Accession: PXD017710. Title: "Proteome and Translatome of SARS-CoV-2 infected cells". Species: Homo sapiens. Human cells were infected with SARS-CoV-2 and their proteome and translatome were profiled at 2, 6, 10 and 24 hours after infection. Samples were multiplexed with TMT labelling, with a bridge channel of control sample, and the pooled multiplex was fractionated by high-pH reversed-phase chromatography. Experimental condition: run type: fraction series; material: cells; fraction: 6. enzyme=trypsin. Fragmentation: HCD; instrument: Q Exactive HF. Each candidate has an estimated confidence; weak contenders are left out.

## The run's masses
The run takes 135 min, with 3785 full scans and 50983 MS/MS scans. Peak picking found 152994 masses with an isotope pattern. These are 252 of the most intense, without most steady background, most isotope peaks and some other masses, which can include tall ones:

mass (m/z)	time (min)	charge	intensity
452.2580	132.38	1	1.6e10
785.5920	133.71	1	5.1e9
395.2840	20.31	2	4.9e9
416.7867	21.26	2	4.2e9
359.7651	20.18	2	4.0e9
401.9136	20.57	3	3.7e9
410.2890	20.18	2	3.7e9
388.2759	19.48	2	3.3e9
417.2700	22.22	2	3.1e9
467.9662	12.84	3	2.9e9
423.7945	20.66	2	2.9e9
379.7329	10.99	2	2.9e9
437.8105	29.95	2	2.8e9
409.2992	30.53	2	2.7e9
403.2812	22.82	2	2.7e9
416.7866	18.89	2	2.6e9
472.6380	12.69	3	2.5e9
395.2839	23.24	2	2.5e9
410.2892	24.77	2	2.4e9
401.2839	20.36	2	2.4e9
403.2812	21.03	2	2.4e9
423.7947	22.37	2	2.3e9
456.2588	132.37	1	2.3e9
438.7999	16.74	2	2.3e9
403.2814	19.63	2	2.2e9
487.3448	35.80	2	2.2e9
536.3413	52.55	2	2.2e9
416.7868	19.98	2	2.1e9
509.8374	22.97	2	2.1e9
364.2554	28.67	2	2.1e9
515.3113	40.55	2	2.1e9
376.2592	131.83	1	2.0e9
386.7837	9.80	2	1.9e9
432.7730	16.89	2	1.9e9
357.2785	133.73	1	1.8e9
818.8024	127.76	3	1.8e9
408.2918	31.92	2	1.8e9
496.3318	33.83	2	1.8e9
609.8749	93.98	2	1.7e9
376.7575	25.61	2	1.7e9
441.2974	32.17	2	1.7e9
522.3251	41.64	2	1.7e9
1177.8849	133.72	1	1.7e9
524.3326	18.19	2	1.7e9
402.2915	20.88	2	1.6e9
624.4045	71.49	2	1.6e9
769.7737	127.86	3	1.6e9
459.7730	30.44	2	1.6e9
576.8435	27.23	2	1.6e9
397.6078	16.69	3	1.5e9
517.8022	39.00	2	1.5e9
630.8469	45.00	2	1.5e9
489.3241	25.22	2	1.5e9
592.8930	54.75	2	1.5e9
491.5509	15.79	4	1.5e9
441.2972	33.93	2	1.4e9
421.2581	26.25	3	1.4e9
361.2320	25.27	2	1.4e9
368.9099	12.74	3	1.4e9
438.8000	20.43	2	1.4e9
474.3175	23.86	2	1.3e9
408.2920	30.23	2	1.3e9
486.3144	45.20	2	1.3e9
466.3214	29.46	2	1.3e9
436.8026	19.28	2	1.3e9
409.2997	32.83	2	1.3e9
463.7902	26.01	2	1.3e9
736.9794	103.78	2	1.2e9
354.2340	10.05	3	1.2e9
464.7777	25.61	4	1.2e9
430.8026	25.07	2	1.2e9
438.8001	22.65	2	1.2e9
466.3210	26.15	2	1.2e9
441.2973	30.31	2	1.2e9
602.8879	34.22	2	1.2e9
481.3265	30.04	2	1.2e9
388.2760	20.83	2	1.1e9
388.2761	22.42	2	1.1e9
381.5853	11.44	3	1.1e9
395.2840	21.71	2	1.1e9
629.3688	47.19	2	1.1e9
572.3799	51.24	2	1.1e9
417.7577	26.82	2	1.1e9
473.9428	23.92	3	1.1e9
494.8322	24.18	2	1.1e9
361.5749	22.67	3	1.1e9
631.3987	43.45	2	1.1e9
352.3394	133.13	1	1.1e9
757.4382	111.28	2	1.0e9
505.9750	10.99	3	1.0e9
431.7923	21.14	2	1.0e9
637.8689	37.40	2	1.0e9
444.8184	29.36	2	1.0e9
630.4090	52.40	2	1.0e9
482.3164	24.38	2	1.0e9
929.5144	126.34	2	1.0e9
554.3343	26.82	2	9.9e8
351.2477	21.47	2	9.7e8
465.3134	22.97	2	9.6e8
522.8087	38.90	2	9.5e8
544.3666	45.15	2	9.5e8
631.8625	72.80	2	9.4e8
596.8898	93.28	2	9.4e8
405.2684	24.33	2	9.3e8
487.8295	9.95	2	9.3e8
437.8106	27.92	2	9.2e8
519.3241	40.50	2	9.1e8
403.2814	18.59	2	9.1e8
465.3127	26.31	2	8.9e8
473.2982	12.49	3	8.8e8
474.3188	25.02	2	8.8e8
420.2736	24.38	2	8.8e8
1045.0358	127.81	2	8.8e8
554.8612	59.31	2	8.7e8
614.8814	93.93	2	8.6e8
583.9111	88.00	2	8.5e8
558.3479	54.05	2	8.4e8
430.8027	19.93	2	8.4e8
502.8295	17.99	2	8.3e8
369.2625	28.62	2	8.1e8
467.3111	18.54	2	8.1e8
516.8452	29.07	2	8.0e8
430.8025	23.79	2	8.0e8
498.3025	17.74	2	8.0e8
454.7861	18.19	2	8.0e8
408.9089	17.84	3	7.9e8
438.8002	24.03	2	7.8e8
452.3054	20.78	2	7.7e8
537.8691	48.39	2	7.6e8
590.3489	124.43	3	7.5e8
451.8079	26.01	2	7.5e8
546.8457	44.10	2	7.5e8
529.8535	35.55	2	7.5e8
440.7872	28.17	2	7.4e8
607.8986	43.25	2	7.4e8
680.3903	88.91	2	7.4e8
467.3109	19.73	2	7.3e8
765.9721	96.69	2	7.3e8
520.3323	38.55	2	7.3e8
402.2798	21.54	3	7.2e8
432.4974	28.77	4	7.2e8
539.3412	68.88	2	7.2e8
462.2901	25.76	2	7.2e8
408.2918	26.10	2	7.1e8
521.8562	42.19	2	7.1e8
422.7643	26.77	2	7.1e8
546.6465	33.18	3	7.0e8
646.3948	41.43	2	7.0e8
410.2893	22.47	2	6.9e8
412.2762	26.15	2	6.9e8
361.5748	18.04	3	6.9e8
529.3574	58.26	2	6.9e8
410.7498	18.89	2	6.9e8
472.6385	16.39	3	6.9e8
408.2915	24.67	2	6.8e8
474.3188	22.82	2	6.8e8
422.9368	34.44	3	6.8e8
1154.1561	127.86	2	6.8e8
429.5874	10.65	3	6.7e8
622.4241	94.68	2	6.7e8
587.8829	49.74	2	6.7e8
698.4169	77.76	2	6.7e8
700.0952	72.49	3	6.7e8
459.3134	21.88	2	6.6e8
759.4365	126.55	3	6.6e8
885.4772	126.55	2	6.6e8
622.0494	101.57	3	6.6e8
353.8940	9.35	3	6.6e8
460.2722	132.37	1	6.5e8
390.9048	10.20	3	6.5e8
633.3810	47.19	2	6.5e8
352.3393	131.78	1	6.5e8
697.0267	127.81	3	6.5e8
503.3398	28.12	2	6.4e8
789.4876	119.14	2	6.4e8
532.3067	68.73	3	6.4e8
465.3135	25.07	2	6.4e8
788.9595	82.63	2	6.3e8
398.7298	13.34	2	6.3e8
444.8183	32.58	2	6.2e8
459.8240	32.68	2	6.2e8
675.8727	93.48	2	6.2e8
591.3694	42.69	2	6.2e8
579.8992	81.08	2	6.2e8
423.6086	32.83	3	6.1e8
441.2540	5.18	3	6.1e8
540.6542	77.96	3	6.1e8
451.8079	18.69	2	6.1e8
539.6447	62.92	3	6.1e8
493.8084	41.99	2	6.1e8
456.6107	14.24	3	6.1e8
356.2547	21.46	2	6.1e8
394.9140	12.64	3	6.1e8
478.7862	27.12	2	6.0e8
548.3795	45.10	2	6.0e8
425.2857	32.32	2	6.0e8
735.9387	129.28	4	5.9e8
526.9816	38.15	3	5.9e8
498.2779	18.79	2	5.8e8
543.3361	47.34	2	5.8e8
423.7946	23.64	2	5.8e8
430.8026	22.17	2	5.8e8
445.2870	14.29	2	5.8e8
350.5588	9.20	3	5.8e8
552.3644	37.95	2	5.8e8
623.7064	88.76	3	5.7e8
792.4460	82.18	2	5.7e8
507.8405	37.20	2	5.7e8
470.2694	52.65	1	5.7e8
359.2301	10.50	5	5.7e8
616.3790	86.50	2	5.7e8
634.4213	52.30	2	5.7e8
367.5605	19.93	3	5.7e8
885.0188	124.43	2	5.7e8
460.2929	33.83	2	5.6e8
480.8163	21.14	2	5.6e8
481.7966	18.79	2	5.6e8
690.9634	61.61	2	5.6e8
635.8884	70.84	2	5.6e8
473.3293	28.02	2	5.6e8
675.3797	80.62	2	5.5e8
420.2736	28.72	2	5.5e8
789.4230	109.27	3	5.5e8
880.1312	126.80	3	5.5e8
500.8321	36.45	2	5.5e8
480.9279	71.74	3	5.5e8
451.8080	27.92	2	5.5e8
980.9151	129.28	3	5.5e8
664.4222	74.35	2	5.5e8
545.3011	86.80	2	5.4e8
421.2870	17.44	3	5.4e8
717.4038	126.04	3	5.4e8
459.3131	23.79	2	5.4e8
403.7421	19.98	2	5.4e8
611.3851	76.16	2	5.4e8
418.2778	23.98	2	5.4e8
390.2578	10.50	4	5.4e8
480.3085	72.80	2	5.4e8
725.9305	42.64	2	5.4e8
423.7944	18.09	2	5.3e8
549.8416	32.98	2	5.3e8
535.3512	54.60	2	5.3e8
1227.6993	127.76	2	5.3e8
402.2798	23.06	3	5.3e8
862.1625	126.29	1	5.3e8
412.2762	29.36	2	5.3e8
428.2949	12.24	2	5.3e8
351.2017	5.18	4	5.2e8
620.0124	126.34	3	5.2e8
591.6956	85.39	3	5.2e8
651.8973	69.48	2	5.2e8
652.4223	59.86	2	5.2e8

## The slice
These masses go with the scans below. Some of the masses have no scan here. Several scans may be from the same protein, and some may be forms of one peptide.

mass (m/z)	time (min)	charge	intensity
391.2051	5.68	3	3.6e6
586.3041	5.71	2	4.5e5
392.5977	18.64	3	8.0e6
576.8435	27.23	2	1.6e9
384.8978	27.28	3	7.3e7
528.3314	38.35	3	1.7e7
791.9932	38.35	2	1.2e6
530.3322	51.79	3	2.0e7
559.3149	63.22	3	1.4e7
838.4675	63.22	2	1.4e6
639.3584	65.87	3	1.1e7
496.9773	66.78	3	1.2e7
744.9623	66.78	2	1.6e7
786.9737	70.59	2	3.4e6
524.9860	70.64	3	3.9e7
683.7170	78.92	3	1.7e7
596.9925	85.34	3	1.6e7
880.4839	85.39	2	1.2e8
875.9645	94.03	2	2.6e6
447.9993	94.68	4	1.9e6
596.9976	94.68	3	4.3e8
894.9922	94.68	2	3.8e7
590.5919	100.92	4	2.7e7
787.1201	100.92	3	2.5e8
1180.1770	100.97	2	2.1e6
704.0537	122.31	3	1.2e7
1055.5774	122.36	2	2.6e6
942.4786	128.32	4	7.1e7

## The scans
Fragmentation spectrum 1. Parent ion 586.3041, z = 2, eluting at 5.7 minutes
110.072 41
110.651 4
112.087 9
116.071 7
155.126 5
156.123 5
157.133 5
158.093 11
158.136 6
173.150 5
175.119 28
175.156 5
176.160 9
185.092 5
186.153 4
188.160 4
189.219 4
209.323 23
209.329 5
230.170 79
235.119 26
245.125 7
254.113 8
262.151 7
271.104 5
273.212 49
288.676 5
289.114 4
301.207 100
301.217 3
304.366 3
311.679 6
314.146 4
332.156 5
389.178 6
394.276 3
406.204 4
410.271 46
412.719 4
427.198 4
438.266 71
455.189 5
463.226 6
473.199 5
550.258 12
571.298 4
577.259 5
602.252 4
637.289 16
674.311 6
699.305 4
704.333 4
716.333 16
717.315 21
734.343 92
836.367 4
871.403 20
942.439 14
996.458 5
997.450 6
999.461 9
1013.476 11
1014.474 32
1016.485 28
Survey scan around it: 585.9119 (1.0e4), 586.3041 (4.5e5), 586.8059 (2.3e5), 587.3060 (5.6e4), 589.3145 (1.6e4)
What it could be:
1. (tmt)-AHPSSGGSSR [99%]
From: Phosphopentomutase (PGM2, Q96G03)
Identified fragments: imm. H 110.072 | imm. R-NH3 112.087 | y1-NH3 158.093 | y1 175.119 | internal-PS 185.092 | cleaved tag 230.170 | internal-HP 235.119 | y2-NH3 245.125 | y2 262.151 | a1 273.212 | internal-SSGG 289.114 | b1 301.207 | y3-NH3 332.156 | y4-NH3 389.178 | y4 406.204 | a2 410.271 | y9-H2O++ 427.198 | b2 438.266 | y5 463.226 | internal-PSSGGS 473.199 | y6 550.258 | y7 637.289 | y8-H2O 716.333 | y8-NH3 717.315 | y8 734.343 | y9 871.403

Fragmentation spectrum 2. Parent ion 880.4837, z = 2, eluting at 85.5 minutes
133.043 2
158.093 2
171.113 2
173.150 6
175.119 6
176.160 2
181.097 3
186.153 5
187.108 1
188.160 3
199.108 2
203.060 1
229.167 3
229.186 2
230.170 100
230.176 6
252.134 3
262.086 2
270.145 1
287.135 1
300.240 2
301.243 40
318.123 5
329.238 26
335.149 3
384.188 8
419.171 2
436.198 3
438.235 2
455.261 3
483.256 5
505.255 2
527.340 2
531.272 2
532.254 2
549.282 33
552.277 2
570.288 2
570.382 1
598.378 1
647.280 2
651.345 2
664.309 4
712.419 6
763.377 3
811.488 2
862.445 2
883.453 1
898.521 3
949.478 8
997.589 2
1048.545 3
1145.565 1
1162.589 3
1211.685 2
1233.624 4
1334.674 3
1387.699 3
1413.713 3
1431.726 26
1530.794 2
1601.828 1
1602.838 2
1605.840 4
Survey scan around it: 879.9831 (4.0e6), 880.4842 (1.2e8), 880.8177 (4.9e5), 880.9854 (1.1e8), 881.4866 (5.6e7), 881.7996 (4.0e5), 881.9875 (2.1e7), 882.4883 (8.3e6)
What it could be:
1. (tmt)-VPTANVSVVDLTC(cam)R [99%]
From: Glyceraldehyde-3-phosphate dehydrogenase (GAPDH, P04406)
Identified fragments: imm. C(cam) 133.043 | y1-NH3 158.093 | internal-PT-CO 171.113 | y1 175.119 | internal-PT-H2O 181.097 | internal-VS 187.108 | internal-PT 199.108 | cleaved tag 230.170 | internal-PTA-H2O 252.134 | internal-TC(cam) 262.086 | internal-PTA 270.145 | internal-TAN 287.135 | a1 301.243 | y2-NH3 318.123 | b1 329.238 | y2 335.149 | internal-PTAN 384.188 | y3-NH3 419.171 | y3 436.198 | internal-PTANV 483.256 | b3 527.340 | y4-H2O 531.272 | y4-NH3 532.254 | y4 549.282 | internal-PTANVS 570.288 | a4 570.382 | b4 598.378 | y5-NH3 647.280 | y5 664.309 | b5 712.419 | y6 763.377 | b6 811.488 | y7 862.445 | b7 898.521 | y8 949.478 | b8 997.589 | y9 1048.545 | y10-NH3 1145.565 | y10 1162.589 | b10 1211.685 | y11 1233.624 | y12 1334.674 | y13-H2O 1413.713 | y13 1431.726

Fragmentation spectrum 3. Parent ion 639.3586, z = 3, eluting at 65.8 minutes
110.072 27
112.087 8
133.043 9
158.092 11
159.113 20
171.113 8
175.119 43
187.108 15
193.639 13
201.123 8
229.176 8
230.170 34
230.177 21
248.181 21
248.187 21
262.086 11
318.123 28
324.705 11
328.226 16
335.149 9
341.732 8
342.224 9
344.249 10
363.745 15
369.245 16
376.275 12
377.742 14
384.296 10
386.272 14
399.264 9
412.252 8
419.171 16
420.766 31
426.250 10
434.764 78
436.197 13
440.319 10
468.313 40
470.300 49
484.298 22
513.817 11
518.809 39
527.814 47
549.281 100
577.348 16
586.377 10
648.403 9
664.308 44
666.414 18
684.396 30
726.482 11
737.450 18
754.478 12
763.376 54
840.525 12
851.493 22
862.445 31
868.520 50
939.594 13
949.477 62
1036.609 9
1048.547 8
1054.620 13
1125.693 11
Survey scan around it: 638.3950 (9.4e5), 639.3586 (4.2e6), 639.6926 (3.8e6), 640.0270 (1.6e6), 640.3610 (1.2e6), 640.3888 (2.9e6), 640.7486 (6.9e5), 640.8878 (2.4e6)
Compared with scan 2, this peptide measures about 156.10 Da heavier. Shared peaks include that scan's y2, y3, y4, y5, y6, y7, y8 and y9. Shifted by that mass: scan 2's b4 to 754.478 (b5 here), b5 to 868.520 (b6 here), b7 to 1054.620 (b8 here).
What it could be:
1. (tmt)-RVPTANVSVVDLTC(cam)R [99%]
From: Glyceraldehyde-3-phosphate dehydrogenase (GAPDH, P04406)
Identified fragments: imm. R-NH3 112.087 | imm. C(cam) 133.043 | y1-NH3 158.092 | internal-VS-CO 159.113 | y1 175.119 | internal-VS 187.108 | b1++ 193.639 | cleaved tag 230.170 | internal-TC(cam) 262.086 | y2-NH3 318.123 | y2 335.149 | b4++ 342.224 | b5++ 377.742 | b1 386.272 | y3-NH3 419.171 | b6-NH3++ 426.250 | b6++ 434.764 | y3 436.197 | b2-NH3 468.313 | b7++ 484.298 | b8-H2O++ 518.809 | b8++ 527.814 | y4 549.281 | b9++ 577.348 | y5 664.308 | b4-NH3 666.414 | b11++ 684.396 | a5 726.482 | b5-NH3 737.450 | b5 754.478 | y6 763.376 | a6 840.525 | b6-NH3 851.493 | y7 862.445 | b6 868.520 | y8 949.477 | b8-H2O 1036.609 | y9 1048.547 | b8 1054.620

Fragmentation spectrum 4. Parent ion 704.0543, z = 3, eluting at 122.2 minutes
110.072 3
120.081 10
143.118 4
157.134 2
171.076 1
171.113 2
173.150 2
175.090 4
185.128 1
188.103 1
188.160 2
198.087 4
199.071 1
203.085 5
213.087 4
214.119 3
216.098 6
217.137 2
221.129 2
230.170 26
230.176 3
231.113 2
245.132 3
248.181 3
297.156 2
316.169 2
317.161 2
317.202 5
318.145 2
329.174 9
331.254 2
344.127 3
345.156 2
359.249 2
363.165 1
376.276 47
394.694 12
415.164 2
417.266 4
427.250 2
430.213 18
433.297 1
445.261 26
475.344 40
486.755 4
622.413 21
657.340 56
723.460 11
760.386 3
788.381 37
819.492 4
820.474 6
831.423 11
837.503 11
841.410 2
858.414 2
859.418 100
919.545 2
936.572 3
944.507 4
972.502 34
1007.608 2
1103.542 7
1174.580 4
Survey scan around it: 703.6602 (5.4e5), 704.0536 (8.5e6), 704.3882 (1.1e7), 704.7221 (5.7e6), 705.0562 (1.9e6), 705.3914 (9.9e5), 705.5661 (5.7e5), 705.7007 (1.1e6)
What it could be:
1. (tmt)-SQPDMAIMAVNTFVK(tmt) [99%]
From: AP-1 complex subunit beta-1 (AP1B1, Q10567)
Identified fragments: imm. F 120.081 | internal-AV-CO 143.118 | internal-AI-CO 157.134 | internal-AV 171.113 | internal-MA-CO 175.090 | internal-AI 185.128 | internal-NT-CO 188.103 | internal-NT-H2O 198.087 | internal-MA 203.085 | internal-PD 213.087 | internal-VN 214.119 | internal-NT 216.098 | internal-IM-CO 217.137 | cleaved tag 230.170 | internal-IM 245.132 | internal-MAI 316.169 | b1 317.202 | internal-PDM 344.127 | internal-NTF-H2O 345.156 | y1-NH3 359.249 | internal-NTF 363.165 | y1 376.276 | internal-PDMA 415.164 | a2 417.266 | b2-H2O 427.250 | b2 445.261 | y2 475.344 | y3 622.413 | b4 657.340 | y4 723.460 | a5 760.386 | b5 788.381 | y5-H2O 819.492 | y5-NH3 820.474 | a6 831.423 | y5 837.503 | b6-H2O 841.410 | b6 859.418 | y6-NH3 919.545 | y6 936.572 | a7 944.507 | b7 972.502 | y7 1007.608 | b8 1103.542 | b9 1174.580

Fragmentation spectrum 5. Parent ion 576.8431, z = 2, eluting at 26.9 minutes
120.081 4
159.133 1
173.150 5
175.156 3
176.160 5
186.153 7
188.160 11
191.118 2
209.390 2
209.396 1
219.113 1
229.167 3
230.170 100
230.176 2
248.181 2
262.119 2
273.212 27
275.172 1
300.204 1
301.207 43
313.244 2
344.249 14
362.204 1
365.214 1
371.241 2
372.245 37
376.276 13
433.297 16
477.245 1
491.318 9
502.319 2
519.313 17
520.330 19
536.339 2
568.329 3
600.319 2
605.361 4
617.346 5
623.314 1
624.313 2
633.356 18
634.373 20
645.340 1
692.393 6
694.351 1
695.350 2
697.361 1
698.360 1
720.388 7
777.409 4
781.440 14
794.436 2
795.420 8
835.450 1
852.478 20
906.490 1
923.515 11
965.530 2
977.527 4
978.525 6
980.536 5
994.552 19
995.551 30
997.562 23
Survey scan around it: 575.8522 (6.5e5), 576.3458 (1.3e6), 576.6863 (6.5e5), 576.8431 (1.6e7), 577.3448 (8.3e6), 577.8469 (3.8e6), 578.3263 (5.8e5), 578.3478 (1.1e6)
What it could be:
1. (tmt)-AAFNSGK(tmt) [99%]
From: Glyceraldehyde-3-phosphate dehydrogenase (GAPDH, P04406)
Identified fragments: imm. F 120.081 | internal-AF-CO 191.118 | internal-AF 219.113 | cleaved tag 230.170 | internal-FN 262.119 | a1 273.212 | b1 301.207 | a2 344.249 | b2 372.245 | y1 376.276 | y2 433.297 | a3 491.318 | y3-H2O 502.319 | b3 519.313 | y3 520.330 | precursor-NH3++ 568.329 | a4 605.361 | y4-NH3 617.346 | b4 633.356 | y4 634.373 | a5 692.393 | b5 720.388 | b6 777.409 | y5 781.440 | y6-NH3 835.450 | y6 852.478

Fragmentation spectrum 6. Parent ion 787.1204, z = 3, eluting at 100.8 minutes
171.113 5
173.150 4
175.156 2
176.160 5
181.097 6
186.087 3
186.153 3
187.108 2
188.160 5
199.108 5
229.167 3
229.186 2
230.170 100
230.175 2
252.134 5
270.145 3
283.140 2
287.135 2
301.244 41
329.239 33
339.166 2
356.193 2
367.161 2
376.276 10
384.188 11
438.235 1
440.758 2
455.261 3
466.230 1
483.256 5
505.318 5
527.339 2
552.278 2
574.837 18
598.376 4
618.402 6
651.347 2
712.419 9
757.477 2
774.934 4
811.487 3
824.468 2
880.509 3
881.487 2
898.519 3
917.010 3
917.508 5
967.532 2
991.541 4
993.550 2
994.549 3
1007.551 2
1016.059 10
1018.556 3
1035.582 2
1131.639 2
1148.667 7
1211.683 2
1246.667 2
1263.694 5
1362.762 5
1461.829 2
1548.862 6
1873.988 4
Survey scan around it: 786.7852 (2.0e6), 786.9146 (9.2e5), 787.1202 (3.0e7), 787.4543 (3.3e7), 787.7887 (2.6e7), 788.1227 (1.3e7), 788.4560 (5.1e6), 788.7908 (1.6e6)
Against scan 2, this peptide measures about 599.39 Da heavier. Shared peaks include that scan's b1, b3, b4, b5, b6, b7 and b10. Moved by the same mass: scan 2's y3 to 1035.582 (y6 here), y4 to 1148.667 (y7 here), y5 to 1263.694 (y8 here), y6 to 1362.762 (y9 here), y7 to 1461.829 (y10 here).
What it could be:
1. (tmt)-VPTANVSVVDLTC(cam)RLEK(tmt) [99%]
From: Glyceraldehyde-3-phosphate dehydrogenase (GAPDH, P04406)
Identified fragments: internal-PT-CO 171.113 | internal-PT-H2O 181.097 | internal-AN 186.087 | internal-VS 187.108 | internal-PT 199.108 | cleaved tag 230.170 | internal-PTA-H2O 252.134 | internal-PTA 270.145 | internal-TAN 287.135 | a1 301.244 | b1 329.239 | y1 376.276 | internal-PTAN 384.188 | internal-PTANV 483.256 | y2 505.318 | b3 527.339 | y7++ 574.837 | b4 598.376 | y3 618.402 | b5 712.419 | y4-NH3 757.477 | y11++ 774.934 | b6 811.487 | y12++ 824.468 | b7-H2O 880.509 | y13++ 881.487 | b7 898.519 | y14++ 917.010 | y5-NH3 917.508 | y15++ 967.532 | y16-NH3++ 1007.551 | y16++ 1016.059 | y6-NH3 1018.556 | y6 1035.582 | y7-NH3 1131.639 | y7 1148.667 | b10 1211.683 | y8-NH3 1246.667 | y8 1263.694 | y9 1362.762 | y10 1461.829 | y11 1548.862

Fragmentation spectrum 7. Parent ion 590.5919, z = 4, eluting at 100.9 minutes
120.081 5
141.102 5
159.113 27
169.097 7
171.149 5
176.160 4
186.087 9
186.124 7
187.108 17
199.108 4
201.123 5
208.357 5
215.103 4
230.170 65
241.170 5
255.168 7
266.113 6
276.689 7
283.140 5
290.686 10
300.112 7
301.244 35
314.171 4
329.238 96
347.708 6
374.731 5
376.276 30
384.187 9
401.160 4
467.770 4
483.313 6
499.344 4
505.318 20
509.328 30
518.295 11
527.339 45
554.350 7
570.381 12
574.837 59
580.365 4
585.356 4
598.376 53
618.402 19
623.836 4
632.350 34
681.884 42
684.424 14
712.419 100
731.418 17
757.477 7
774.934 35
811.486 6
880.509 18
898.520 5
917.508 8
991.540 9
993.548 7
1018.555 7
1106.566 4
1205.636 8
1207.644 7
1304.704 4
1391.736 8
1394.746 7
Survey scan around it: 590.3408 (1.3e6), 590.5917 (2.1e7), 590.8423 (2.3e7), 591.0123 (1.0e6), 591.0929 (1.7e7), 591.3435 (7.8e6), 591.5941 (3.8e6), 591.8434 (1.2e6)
The same neutral mass as scan 6, at another charge and at about the same time. Shared peaks include scan 6's b5, b6, b7, y1, y2, y3, y7++ and y11++.
What it could be:
1. (tmt)-VPTANVSVVDLTC(cam)RLEK(tmt) [99%]
From: Glyceraldehyde-3-phosphate dehydrogenase (GAPDH, P04406)
Identified fragments: internal-VS-CO 159.113 | internal-VS-H2O 169.097 | internal-AN 186.087 | internal-VS 187.108 | internal-PT 199.108 | internal-VD 215.103 | cleaved tag 230.170 | a1 301.244 | internal-VVD 314.171 | b1 329.238 | y1 376.276 | internal-PTAN 384.187 | y5++ 467.770 | a3 499.344 | y2 505.318 | b3-H2O 509.328 | y6++ 518.295 | b3 527.339 | a4 570.381 | y7++ 574.837 | b4-H2O 580.365 | b4 598.376 | y3 618.402 | y8-NH3++ 623.836 | y8++ 632.350 | y9++ 681.884 | a5 684.424 | b5 712.419 | y10++ 731.418 | y4-NH3 757.477 | y11++ 774.934 | b6 811.486 | b7-H2O 880.509 | b7 898.520 | y5-NH3 917.508 | y6-NH3 1018.555

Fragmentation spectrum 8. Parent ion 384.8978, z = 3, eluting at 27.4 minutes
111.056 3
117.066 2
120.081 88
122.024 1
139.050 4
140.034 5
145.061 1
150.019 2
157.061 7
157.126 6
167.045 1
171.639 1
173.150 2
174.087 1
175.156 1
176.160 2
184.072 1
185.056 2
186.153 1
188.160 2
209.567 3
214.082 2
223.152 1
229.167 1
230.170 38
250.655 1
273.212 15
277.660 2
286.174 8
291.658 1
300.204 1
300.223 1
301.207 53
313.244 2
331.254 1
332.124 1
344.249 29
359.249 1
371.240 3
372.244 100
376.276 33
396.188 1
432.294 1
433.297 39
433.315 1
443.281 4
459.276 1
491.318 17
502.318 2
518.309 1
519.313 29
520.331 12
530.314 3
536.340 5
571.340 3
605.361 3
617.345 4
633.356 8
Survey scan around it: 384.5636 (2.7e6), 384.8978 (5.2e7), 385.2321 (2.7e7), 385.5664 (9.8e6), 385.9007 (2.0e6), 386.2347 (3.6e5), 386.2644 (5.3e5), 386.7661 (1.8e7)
Same neutral mass as scan 5, in a different charge state and at about the same time. Shared peaks include that scan's b1, b2, b3, b4, y1, y2 and y3.
What it could be:
1. (tmt)-AAFNSGK(tmt) [99%]
From: Glyceraldehyde-3-phosphate dehydrogenase (GAPDH, P04406)
Identified fragments: internal-SG-CO 117.066 | imm. F 120.081 | internal-SG 145.061 | cleaved tag 230.170 | a1 273.212 | b1 301.207 | a2 344.249 | y1-NH3 359.249 | b2 372.244 | y1 376.276 | y2 433.297 | a3 491.318 | y3-H2O 502.318 | b3 519.313 | y3 520.331 | a4 605.361 | y4-NH3 617.345 | b4 633.356

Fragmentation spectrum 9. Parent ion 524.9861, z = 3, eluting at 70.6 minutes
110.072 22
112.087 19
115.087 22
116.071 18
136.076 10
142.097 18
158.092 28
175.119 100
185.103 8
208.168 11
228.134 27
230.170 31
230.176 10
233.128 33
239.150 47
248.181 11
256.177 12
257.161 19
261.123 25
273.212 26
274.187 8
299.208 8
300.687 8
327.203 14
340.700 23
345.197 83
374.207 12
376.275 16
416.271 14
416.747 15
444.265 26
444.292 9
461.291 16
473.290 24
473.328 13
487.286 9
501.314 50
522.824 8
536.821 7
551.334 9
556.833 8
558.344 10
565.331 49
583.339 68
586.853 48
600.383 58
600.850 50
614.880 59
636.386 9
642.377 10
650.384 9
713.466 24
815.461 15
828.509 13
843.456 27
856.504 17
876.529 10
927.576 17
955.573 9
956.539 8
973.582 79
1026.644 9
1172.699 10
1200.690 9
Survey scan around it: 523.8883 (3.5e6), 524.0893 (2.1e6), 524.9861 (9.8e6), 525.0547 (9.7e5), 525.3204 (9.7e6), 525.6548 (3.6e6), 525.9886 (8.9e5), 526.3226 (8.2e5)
What it could be:
1. (tmt)-DVRPYIVGAVVR [99%]
From: Leucine-rich repeat-containing protein 47 (LRRC47, Q8N1G4)
Identified fragments: imm. R-NH3 112.087 | imm. Y 136.076 | y1-NH3 158.092 | y1 175.119 | internal-VGA 228.134 | cleaved tag 230.170 | internal-PY-CO 233.128 | y2-H2O 256.177 | y2-NH3 257.161 | internal-PY 261.123 | y2 274.187 | b3++ 300.687 | internal-VGAV 327.203 | b4-NH3++ 340.700 | b1 345.197 | internal-PYI 374.207 | a2 416.271 | b2 444.265 | y4 444.292 | b6++ 487.286 | y5 501.314 | b7++ 536.821 | y10-NH3++ 556.833 | b8++ 565.331 | b3-NH3 583.339 | y6 600.383 | b9++ 600.850 | y11++ 614.880 | b10++ 650.384 | y7 713.466 | b5-NH3 843.456 | y8 876.529 | b6-NH3 956.539 | a9 1172.699 | b9 1200.690

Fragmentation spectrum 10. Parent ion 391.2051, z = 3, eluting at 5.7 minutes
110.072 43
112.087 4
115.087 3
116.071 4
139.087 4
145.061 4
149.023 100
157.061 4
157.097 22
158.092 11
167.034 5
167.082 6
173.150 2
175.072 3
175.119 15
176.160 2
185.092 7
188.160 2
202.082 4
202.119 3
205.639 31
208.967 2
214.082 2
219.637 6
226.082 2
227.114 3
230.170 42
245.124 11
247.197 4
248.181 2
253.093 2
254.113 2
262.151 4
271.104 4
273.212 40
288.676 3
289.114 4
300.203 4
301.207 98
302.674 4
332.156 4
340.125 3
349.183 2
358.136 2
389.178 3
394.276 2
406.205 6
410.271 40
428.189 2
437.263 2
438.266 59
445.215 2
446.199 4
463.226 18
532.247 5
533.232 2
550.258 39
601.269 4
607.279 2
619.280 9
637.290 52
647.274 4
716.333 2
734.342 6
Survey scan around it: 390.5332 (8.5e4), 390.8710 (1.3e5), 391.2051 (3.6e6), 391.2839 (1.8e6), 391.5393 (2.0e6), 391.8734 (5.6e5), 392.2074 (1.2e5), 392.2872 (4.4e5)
The same neutral mass as scan 1, in a different charge state and at about the same time. The peaks in common include scan 1's b2, y1, y2, y4, y5, y6, y7 and y8.
What it could be:
1. (tmt)-AHPSSGGSSR [99%]
From: Phosphopentomutase (PGM2, Q96G03)
Identified fragments: imm. H 110.072 | imm. R-NH3 112.087 | internal-SG 145.061 | internal-SS-H2O 157.061 | internal-PS-CO 157.097 | y1-NH3 158.092 | internal-PS-H2O 167.082 | internal-SS 175.072 | y1 175.119 | internal-PS 185.092 | internal-SGG 202.082 | b2++ 219.637 | cleaved tag 230.170 | y2-NH3 245.124 | y2 262.151 | a1 273.212 | internal-SSGG 289.114 | b1 301.207 | b4-H2O++ 302.674 | y3-NH3 332.156 | y3 349.183 | y4-NH3 389.178 | y4 406.205 | a2 410.271 | b2 438.266 | y5-H2O 445.215 | y5-NH3 446.199 | y5 463.226 | y6-H2O 532.247 | y6-NH3 533.232 | y6 550.258 | y7-H2O 619.280 | y7 637.290 | y8-H2O 716.333 | y8 734.342

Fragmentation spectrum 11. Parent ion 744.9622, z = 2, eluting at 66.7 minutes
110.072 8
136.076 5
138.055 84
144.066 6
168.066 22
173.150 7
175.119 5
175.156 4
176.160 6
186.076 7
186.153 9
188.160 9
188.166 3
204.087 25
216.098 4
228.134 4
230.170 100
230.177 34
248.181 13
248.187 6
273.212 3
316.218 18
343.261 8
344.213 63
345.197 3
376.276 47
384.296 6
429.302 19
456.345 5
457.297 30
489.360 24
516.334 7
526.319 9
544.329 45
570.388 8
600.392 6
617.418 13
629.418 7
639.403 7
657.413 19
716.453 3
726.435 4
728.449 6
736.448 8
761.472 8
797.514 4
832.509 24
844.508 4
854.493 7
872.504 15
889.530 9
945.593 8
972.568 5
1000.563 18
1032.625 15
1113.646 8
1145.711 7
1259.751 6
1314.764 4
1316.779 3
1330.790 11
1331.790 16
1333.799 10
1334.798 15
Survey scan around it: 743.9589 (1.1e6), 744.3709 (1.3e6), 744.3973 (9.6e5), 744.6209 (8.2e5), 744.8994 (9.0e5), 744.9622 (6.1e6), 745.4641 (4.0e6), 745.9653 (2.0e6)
What it could be:
1. (tmt)-NLSLSQQLK(tmt) [99%]
From: Phosphopentomutase (PGM2, Q96G03)
Identified fragments: internal-SQ 216.098 | cleaved tag 230.170 | a1 316.218 | b1 344.213 | y1 376.276 | a2 429.302 | b2 457.297 | y2 489.360 | a3 516.334 | b3-H2O 526.319 | b3 544.329 | y3-NH3 600.392 | y3 617.418 | a4 629.418 | b4-H2O 639.403 | b4 657.413 | b5-H2O 726.435 | y4-NH3 728.449 | precursor-NH3++ 736.448 | y5 832.509 | a6 844.508 | b6-H2O 854.493 | b6 872.504 | y6 945.593 | a7 972.568 | b7 1000.563 | y7 1032.625 | b8 1113.646 | y8 1145.711

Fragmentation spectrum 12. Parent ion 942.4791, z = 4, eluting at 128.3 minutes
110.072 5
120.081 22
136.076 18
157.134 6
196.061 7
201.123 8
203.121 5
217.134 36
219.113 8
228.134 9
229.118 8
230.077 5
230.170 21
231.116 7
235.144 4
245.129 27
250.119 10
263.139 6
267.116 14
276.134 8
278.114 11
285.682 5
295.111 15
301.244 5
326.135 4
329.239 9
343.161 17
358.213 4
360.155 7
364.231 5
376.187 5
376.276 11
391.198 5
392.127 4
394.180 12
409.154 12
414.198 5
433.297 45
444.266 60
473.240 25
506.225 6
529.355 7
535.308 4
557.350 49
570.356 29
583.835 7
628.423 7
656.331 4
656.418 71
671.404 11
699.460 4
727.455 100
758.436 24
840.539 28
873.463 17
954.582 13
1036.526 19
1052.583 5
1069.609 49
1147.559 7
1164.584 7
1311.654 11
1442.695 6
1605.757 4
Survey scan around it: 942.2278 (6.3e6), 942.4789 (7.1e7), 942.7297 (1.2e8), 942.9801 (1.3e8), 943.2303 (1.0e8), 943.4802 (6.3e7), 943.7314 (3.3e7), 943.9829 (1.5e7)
What it could be:
1. (tmt)-VDIVAINDPFIDLNYMVYMFQYDSTHGK(tmt) [99%]
From: Glyceraldehyde-3-phosphate dehydrogenase (GAPDH, P04406)
Identified fragments: imm. H 110.072 | imm. F 120.081 | imm. Y 136.076 | internal-DI-CO 201.123 | internal-MV-CO 203.121 | internal-PF-CO 217.134 | internal-IN 228.134 | internal-DI 229.118 | internal-ND 230.077 | cleaved tag 230.170 | internal-MV 231.116 | internal-VY-CO 235.144 | internal-PF 245.129 | internal-NY-CO 250.119 | internal-VY 263.139 | internal-YM-CO 267.116 | internal-FQ 276.134 | internal-NY 278.114 | y3++ 285.682 | internal-YM 295.111 | a1 301.244 | b1 329.239 | internal-IND 343.161 | internal-PFI 358.213 | internal-DPF 360.155 | internal-FID 376.187 | y1 376.276 | internal-LNY 391.198 | internal-YMV 394.180 | internal-NYM 409.154 | internal-AIND 414.198 | y2 433.297 | b2 444.266 | internal-DPFI 473.240 | internal-DLNY 506.225 | a3 529.355 | b3 557.350 | y3 570.356 | a4 628.423 | y9++ 656.331 | b4 656.418 | y4 671.404 | a5 699.460 | b5 727.455 | y5 758.436 | b6 840.539 | y6 873.463 | b7 954.582 | y7 1036.526 | b8-NH3 1052.583 | b8 1069.609 | y8-NH3 1147.559 | y8 1164.584 | y9 1311.654 | y10 1442.695 | y11 1605.757

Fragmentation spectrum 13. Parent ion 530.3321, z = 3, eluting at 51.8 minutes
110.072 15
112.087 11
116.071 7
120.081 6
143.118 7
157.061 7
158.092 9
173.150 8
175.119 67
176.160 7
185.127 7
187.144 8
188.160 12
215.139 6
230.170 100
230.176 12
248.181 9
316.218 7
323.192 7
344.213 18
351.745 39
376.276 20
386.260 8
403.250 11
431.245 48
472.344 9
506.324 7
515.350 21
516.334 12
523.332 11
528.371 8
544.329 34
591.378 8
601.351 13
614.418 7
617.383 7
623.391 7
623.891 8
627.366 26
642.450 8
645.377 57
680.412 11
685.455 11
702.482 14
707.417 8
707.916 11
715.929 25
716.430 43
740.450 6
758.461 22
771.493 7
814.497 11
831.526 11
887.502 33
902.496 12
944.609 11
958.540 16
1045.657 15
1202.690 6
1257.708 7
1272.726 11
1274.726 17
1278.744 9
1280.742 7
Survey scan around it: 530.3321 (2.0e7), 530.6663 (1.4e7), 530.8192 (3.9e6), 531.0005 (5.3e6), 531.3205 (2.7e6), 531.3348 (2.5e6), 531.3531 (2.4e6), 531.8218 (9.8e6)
What it could be:
1. (tmt)-NSLTLEAVK(tmt)R [99%]
From: Phosphopentomutase (PGM2, Q96G03)
Identified fragments: imm. R-NH3 112.087 | y1-NH3 158.092 | y1 175.119 | internal-LT-CO 187.144 | internal-LT 215.139 | cleaved tag 230.170 | a1 316.218 | b1 344.213 | y4++ 351.745 | a2 403.250 | b2 431.245 | y2-NH3 515.350 | a3 516.334 | y7++ 523.332 | internal-AVK(tmt) 528.371 | b3 544.329 | y3-NH3 614.418 | a4 617.383 | y9++ 623.391 | y9++ M+1 623.891 | b4-H2O 627.366 | b4 645.377 | y4-NH3 685.455 | y4 702.482 | b5-H2O 740.450 | b5 758.461 | y5-NH3 814.497 | y5 831.526 | b6 887.502 | y6 944.609 | b7 958.540 | y7 1045.657

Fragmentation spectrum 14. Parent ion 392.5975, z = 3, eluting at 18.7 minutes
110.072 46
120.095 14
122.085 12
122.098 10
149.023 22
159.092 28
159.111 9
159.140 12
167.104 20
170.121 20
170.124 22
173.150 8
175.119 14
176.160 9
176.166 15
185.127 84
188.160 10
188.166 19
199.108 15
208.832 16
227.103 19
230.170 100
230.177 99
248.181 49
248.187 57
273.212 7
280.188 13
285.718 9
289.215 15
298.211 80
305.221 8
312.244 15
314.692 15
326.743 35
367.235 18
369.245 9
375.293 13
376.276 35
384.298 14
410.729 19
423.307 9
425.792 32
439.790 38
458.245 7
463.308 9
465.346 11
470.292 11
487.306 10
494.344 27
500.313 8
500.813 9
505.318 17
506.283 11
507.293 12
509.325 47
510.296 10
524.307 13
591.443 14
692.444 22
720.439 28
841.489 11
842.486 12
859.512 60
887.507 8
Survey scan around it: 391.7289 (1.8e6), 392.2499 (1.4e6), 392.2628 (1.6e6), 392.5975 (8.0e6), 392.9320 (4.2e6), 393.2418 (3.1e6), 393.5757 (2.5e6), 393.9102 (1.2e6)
What it could be: unassigned

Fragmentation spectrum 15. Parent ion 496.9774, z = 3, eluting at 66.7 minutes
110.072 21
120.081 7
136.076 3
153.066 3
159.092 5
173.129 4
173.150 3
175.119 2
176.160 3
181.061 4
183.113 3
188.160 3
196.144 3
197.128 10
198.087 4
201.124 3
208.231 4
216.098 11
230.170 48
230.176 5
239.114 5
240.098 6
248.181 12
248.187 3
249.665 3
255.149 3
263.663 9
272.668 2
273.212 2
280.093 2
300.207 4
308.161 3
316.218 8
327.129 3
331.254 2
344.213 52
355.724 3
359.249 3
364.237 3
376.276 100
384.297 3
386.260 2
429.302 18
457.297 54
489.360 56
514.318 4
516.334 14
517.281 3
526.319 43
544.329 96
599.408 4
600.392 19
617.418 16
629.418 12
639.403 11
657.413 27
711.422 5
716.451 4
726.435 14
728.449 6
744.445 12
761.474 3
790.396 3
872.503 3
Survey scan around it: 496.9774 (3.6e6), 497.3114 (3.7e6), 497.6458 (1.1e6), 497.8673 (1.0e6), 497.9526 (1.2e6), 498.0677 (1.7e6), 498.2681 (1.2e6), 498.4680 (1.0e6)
The same neutral mass as scan 11, in a different charge state and at about the same time. Recurring here: scan 11's b1, b2, b3, b4, b6, y1, y2 and y3.
What it could be:
1. (tmt)-NLSLSQQLK(tmt) [99%]
From: Phosphopentomutase (PGM2, Q96G03)
Identified fragments: internal-LS-CO 173.129 | internal-LS-H2O 183.113 | internal-SQ-H2O 198.087 | internal-LS 201.124 | internal-SQ 216.098 | cleaved tag 230.170 | a1 316.218 | b1 344.213 | y1-NH3 359.249 | y1 376.276 | a2 429.302 | b2 457.297 | y2 489.360 | a3 516.334 | b3-H2O 526.319 | b3 544.329 | y3-H2O 599.408 | y3-NH3 600.392 | y3 617.418 | a4 629.418 | b4-H2O 639.403 | b4 657.413 | a5 716.451 | b5-H2O 726.435 | y4-NH3 728.449 | b5 744.445 | b6 872.503

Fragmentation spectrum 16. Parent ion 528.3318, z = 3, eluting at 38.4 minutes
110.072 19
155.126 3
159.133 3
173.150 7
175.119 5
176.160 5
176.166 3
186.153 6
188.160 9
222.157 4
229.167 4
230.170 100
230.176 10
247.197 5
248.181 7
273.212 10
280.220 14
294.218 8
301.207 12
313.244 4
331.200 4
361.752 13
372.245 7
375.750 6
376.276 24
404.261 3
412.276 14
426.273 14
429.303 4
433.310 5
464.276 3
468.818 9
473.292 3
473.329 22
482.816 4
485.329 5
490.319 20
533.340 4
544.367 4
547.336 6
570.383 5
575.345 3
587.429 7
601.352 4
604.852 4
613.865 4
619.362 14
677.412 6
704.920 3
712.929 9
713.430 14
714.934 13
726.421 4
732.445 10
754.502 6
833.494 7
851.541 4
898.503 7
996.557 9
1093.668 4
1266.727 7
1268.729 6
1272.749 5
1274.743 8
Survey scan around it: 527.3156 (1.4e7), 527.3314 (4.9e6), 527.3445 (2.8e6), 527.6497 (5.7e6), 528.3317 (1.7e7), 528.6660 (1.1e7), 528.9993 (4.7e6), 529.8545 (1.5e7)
What it could be:
1. (tmt)-K(tmt)YTLENK(tmt) [99%]
From: Leucine-rich repeat-containing protein 47 (LRRC47, Q8N1G4)
Identified fragments: cleaved tag 230.170 | b1++ 294.218 | b2++ 375.750 | y1 376.276 | b3++ 426.273 | y2-NH3 473.292 | b4++ 482.816 | y2 490.319 | b5++ 547.336 | b1 587.429 | y3-H2O 601.352 | y3 619.362 | y4 732.445 | y5 833.494 | b3 851.541 | y6 996.557 | b5 1093.668

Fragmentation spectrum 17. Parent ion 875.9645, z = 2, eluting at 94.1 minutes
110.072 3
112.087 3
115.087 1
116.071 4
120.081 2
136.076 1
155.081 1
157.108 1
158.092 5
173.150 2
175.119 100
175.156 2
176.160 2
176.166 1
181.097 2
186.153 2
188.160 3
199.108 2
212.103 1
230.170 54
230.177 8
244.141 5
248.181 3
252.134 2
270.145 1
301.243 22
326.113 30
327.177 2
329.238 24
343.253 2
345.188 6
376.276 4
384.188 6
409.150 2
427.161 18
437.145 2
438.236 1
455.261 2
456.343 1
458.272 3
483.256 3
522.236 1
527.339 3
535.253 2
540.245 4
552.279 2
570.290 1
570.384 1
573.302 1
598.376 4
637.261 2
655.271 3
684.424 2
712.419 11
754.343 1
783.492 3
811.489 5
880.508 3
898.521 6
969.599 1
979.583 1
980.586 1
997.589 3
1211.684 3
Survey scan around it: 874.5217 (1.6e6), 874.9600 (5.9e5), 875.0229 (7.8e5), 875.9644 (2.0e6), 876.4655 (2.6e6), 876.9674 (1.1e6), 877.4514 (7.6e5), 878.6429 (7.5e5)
Relative to scan 2, the neutral mass is about 9.04 Da lighter. The peaks in common include scan 2's b3, b4, b5, b6, b7, b8, b10 and y1. Moved by the same mass: that scan's y2 to 326.113, y3 to 427.161, y4 to 540.245, y5 to 655.271, y6 to 754.343.
What it could be:
1. (tmt)-VPTANVSVVDLTC(triox)R [90%]
From: Glyceraldehyde-3-phosphate dehydrogenase (GAPDH, P04406)
Identified fragments: imm. R-NH3 112.087 | y1-H2O 157.108 | y1-NH3 158.092 | y1 175.119 | internal-PT-H2O 181.097 | internal-PT 199.108 | cleaved tag 230.170 | internal-PTA-H2O 252.134 | internal-PTA 270.145 | a1 301.243 | y2 326.113 | b1 329.238 | internal-PTAN 384.188 | y3-H2O 409.150 | y3 427.161 | internal-PTANV 483.256 | y4-H2O 522.236 | b3 527.339 | y4 540.245 | internal-PTANVS 570.290 | a4 570.384 | b4 598.376 | y5-H2O 637.261 | y5 655.271 | a5 684.424 | b5 712.419 | y6 754.343 | a6 783.492 | b6 811.489 | b7-H2O 880.508 | b7 898.521 | a8 969.599 | b8-H2O 979.583 | b8-H2O M+1 980.586 | b8 997.589 | b10 1211.684

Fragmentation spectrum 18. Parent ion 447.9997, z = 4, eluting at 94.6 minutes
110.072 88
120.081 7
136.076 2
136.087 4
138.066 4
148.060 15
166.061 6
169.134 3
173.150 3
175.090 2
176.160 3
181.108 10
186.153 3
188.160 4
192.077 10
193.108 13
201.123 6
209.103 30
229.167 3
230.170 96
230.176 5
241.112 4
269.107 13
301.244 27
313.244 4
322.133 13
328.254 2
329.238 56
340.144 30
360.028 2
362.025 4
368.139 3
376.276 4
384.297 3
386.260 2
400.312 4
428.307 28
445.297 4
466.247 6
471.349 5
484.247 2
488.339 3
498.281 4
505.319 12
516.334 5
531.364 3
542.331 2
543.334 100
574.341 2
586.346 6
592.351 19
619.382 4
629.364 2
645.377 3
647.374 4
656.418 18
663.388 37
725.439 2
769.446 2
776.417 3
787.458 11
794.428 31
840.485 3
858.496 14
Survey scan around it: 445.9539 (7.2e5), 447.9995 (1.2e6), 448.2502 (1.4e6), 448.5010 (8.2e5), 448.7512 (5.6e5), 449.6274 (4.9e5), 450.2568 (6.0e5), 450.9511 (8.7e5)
What it could be:
1. (tmt)-VVDLMAHMASK(tmt)E [99%]
From: Glyceraldehyde-3-phosphate dehydrogenase (GAPDH, P04406)
Identified fragments: imm. H 110.072 | y1 148.060 | internal-AH-CO 181.108 | internal-AH 209.103 | cleaved tag 230.170 | internal-HM-CO 241.112 | internal-HM 269.107 | a1 301.244 | b1 329.238 | internal-MAH 340.144 | a2 400.312 | b2 428.307 | internal-SK(tmt) 445.297 | y6++ 466.247 | b7++ 498.281 | y2 505.319 | internal-ASK(tmt) 516.334 | b3 543.334 | y3-H2O 574.341 | y3 592.351 | y4-H2O 645.377 | internal-MASK(tmt) 647.374 | b4 656.418 | y4 663.388 | b5-H2O 769.446 | y5-H2O 776.417 | b5 787.458 | y5 794.428 | b6-H2O 840.485 | b6 858.496

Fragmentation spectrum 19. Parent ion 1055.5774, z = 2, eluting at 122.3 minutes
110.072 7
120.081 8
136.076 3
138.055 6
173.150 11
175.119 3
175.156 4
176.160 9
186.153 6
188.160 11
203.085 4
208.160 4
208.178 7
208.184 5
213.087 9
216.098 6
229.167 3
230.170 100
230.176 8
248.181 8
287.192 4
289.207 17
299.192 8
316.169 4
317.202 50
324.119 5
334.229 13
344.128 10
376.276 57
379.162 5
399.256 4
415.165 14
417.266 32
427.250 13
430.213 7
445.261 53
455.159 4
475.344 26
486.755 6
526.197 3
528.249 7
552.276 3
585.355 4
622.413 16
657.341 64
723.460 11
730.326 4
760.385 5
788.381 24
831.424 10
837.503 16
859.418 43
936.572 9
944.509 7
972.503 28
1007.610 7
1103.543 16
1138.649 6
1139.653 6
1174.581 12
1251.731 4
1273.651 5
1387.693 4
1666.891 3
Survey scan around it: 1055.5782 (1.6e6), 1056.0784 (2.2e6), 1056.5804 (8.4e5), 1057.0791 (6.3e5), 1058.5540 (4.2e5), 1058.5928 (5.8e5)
Same neutral mass as scan 4, at another charge and at about the same time. Shared peaks include scan 4's b9, y1, y2, y3, y4, y5, y6 and y7.
What it could be:
1. (tmt)-SQPDMAIMAVNTFVK(tmt) [99%]
From: AP-1 complex subunit beta-1 (AP1B1, Q10567)
Identified fragments: imm. F 120.081 | internal-MA 203.085 | internal-PD 213.087 | internal-NT 216.098 | cleaved tag 230.170 | a1 289.207 | internal-MAI 316.169 | b1 317.202 | internal-PDM 344.128 | y1 376.276 | internal-PDMA 415.165 | a2 417.266 | b2-H2O 427.250 | b2 445.261 | y2 475.344 | internal-PDMAI 528.249 | y3 622.413 | b4 657.341 | y4 723.460 | a5 760.385 | b5 788.381 | a6 831.424 | y5 837.503 | b6 859.418 | y6 936.572 | a7 944.509 | b7 972.503 | y7 1007.610 | b8 1103.543 | y8 1138.649 | y8 M+1 1139.653 | b9 1174.581 | y9 1251.731 | b10 1273.651 | b11 1387.693

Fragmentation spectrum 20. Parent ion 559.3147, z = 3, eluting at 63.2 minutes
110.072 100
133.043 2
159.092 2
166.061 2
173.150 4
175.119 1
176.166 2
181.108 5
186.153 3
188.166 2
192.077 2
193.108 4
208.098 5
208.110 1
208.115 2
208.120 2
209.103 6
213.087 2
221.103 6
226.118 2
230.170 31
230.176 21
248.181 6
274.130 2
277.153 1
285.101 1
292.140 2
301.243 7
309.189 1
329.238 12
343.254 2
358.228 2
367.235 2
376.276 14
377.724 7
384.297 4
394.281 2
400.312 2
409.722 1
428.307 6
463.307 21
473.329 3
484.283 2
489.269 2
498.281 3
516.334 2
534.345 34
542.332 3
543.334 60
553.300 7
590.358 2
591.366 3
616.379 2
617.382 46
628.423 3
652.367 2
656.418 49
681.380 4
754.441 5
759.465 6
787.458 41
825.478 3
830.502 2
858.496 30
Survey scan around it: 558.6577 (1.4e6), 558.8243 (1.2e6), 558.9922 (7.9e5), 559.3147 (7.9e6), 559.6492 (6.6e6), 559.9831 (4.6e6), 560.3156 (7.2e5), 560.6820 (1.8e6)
Relative to scan 18, this peptide measures about 113.05 Da lighter. The peaks in common include that scan's b1, b2, b3, b4, b5, b6 and b7++. Moved by the same mass, divided by the ion's charge: scan 18's y5 to 681.380 (y4 here), y6++ to 409.722 (y5++ here).
What it could be:
1. (tmt)-VVDLMAHM(ox)ASK(tmt) [99%]
From: Glyceraldehyde-3-phosphate dehydrogenase (GAPDH, P04406)
Identified fragments: imm. H 110.072 | internal-AH-CO 181.108 | internal-AH 209.103 | cleaved tag 230.170 | internal-HM(ox) 285.101 | a1 301.243 | b1 329.238 | y1 376.276 | y5-CH4SO++ 377.724 | a2 400.312 | y5++ 409.722 | b2 428.307 | y2 463.307 | b7++ 498.281 | y3-H2O 516.334 | y3 534.345 | b3 543.334 | y4-CH4SO 617.382 | a4 628.423 | b4 656.418 | y4 681.380 | y5-CH4SO 754.441 | a5 759.465 | b5 787.458 | y6-CH4SO 825.478 | a6 830.502 | b6 858.496

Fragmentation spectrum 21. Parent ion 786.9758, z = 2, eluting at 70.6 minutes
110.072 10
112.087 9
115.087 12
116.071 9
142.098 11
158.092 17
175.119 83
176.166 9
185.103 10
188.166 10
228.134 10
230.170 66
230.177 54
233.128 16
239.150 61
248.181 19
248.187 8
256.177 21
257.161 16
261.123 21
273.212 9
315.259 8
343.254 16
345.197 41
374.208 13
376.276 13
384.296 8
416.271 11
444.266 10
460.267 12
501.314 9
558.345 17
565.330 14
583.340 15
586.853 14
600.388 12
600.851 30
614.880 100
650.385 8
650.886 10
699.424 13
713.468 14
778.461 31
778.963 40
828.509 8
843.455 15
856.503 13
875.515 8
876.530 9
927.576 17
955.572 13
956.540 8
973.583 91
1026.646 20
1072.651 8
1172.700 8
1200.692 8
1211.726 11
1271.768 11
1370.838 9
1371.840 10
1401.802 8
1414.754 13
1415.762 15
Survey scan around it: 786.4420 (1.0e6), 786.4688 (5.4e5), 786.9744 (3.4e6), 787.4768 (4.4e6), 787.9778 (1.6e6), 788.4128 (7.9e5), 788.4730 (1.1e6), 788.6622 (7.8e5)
Same neutral mass as scan 9, at another charge and at about the same time. Recurring here: scan 9's b9++, b10++, y1, y5, y6, y7, y8 and y11++.
What it could be:
1. (tmt)-DVRPYIVGAVVR [99%]
From: Leucine-rich repeat-containing protein 47 (LRRC47, Q8N1G4)
Identified fragments: imm. R-NH3 112.087 | y1-NH3 158.092 | y1 175.119 | internal-VGA 228.134 | cleaved tag 230.170 | internal-PY-CO 233.128 | y2-H2O 256.177 | y2-NH3 257.161 | internal-PY 261.123 | b1 345.197 | internal-PYI 374.208 | a2 416.271 | b2 444.266 | y5 501.314 | b8++ 565.330 | b3-NH3 583.340 | y6 600.388 | b9++ 600.851 | y11++ 614.880 | b10++ 650.385 | b10++ M+1 650.886 | y7 713.468 | precursor-NH3++ 778.461 | precursor-NH3++ M+1 778.963 | b5-NH3 843.455 | y8 876.530 | b6-NH3 956.540 | a9 1172.700 | b9 1200.692 | y11-NH3 1211.726

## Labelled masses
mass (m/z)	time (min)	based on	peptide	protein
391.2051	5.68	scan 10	(tmt)-AHPSSGGSSR	PGM2
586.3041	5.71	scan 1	(tmt)-AHPSSGGSSR	PGM2
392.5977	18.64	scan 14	not assigned	-
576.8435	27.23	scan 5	(tmt)-AAFNSGK(tmt)	GAPDH
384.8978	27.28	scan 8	(tmt)-AAFNSGK(tmt)	GAPDH
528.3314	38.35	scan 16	(tmt)-K(tmt)YTLENK(tmt)	LRRC47
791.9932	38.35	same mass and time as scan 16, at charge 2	(tmt)-K(tmt)YTLENK(tmt)	LRRC47
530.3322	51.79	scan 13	(tmt)-NSLTLEAVK(tmt)R	PGM2
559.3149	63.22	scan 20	(tmt)-VVDLMAHM(ox)ASK(tmt)	GAPDH
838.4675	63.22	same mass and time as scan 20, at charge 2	(tmt)-VVDLMAHM(ox)ASK(tmt)	GAPDH
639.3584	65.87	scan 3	(tmt)-RVPTANVSVVDLTC(cam)R	GAPDH
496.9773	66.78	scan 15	(tmt)-NLSLSQQLK(tmt)	PGM2
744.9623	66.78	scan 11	(tmt)-NLSLSQQLK(tmt)	PGM2
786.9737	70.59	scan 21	(tmt)-DVRPYIVGAVVR	LRRC47
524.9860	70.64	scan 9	(tmt)-DVRPYIVGAVVR	LRRC47
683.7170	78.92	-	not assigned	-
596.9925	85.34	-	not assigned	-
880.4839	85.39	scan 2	(tmt)-VPTANVSVVDLTC(cam)R	GAPDH
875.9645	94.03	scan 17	(tmt)-VPTANVSVVDLTC(triox)R	GAPDH
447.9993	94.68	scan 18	(tmt)-VVDLMAHMASK(tmt)E	GAPDH
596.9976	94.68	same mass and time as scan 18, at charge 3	(tmt)-VVDLMAHMASK(tmt)E	GAPDH
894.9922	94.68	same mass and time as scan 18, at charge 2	(tmt)-VVDLMAHMASK(tmt)E	GAPDH
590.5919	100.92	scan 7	(tmt)-VPTANVSVVDLTC(cam)RLEK(tmt)	GAPDH
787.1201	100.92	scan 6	(tmt)-VPTANVSVVDLTC(cam)RLEK(tmt)	GAPDH
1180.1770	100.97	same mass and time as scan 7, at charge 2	(tmt)-VPTANVSVVDLTC(cam)RLEK(tmt)	GAPDH
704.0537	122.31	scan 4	(tmt)-SQPDMAIMAVNTFVK(tmt)	AP1B1
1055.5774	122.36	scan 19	(tmt)-SQPDMAIMAVNTFVK(tmt)	AP1B1
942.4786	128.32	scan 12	(tmt)-VDIVAINDPFIDLNYMVYMFQYDSTHGK(tmt)	GAPDH

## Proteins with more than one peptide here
- Scans 1, 10, 11, 13 and 15: 3 peptides of Phosphopentomutase (PGM2, Q96G03). These scans cover residues 28-37, 109-118 and 458-466 of its 612 residues.
- Scans 2, 3, 5, 6, 7, 8, 12, 17, 18 and 20: 7 peptides of Glyceraldehyde-3-phosphate dehydrogenase (GAPDH, P04406). These scans cover residues 21-55, 234-251 and 324-335 of its 335 residues.
- Scans 9, 16 and 21: 2 peptides of Leucine-rich repeat-containing protein 47 (LRRC47, Q8N1G4). These scans cover residues 331-342 and 508-514 of its 583 residues.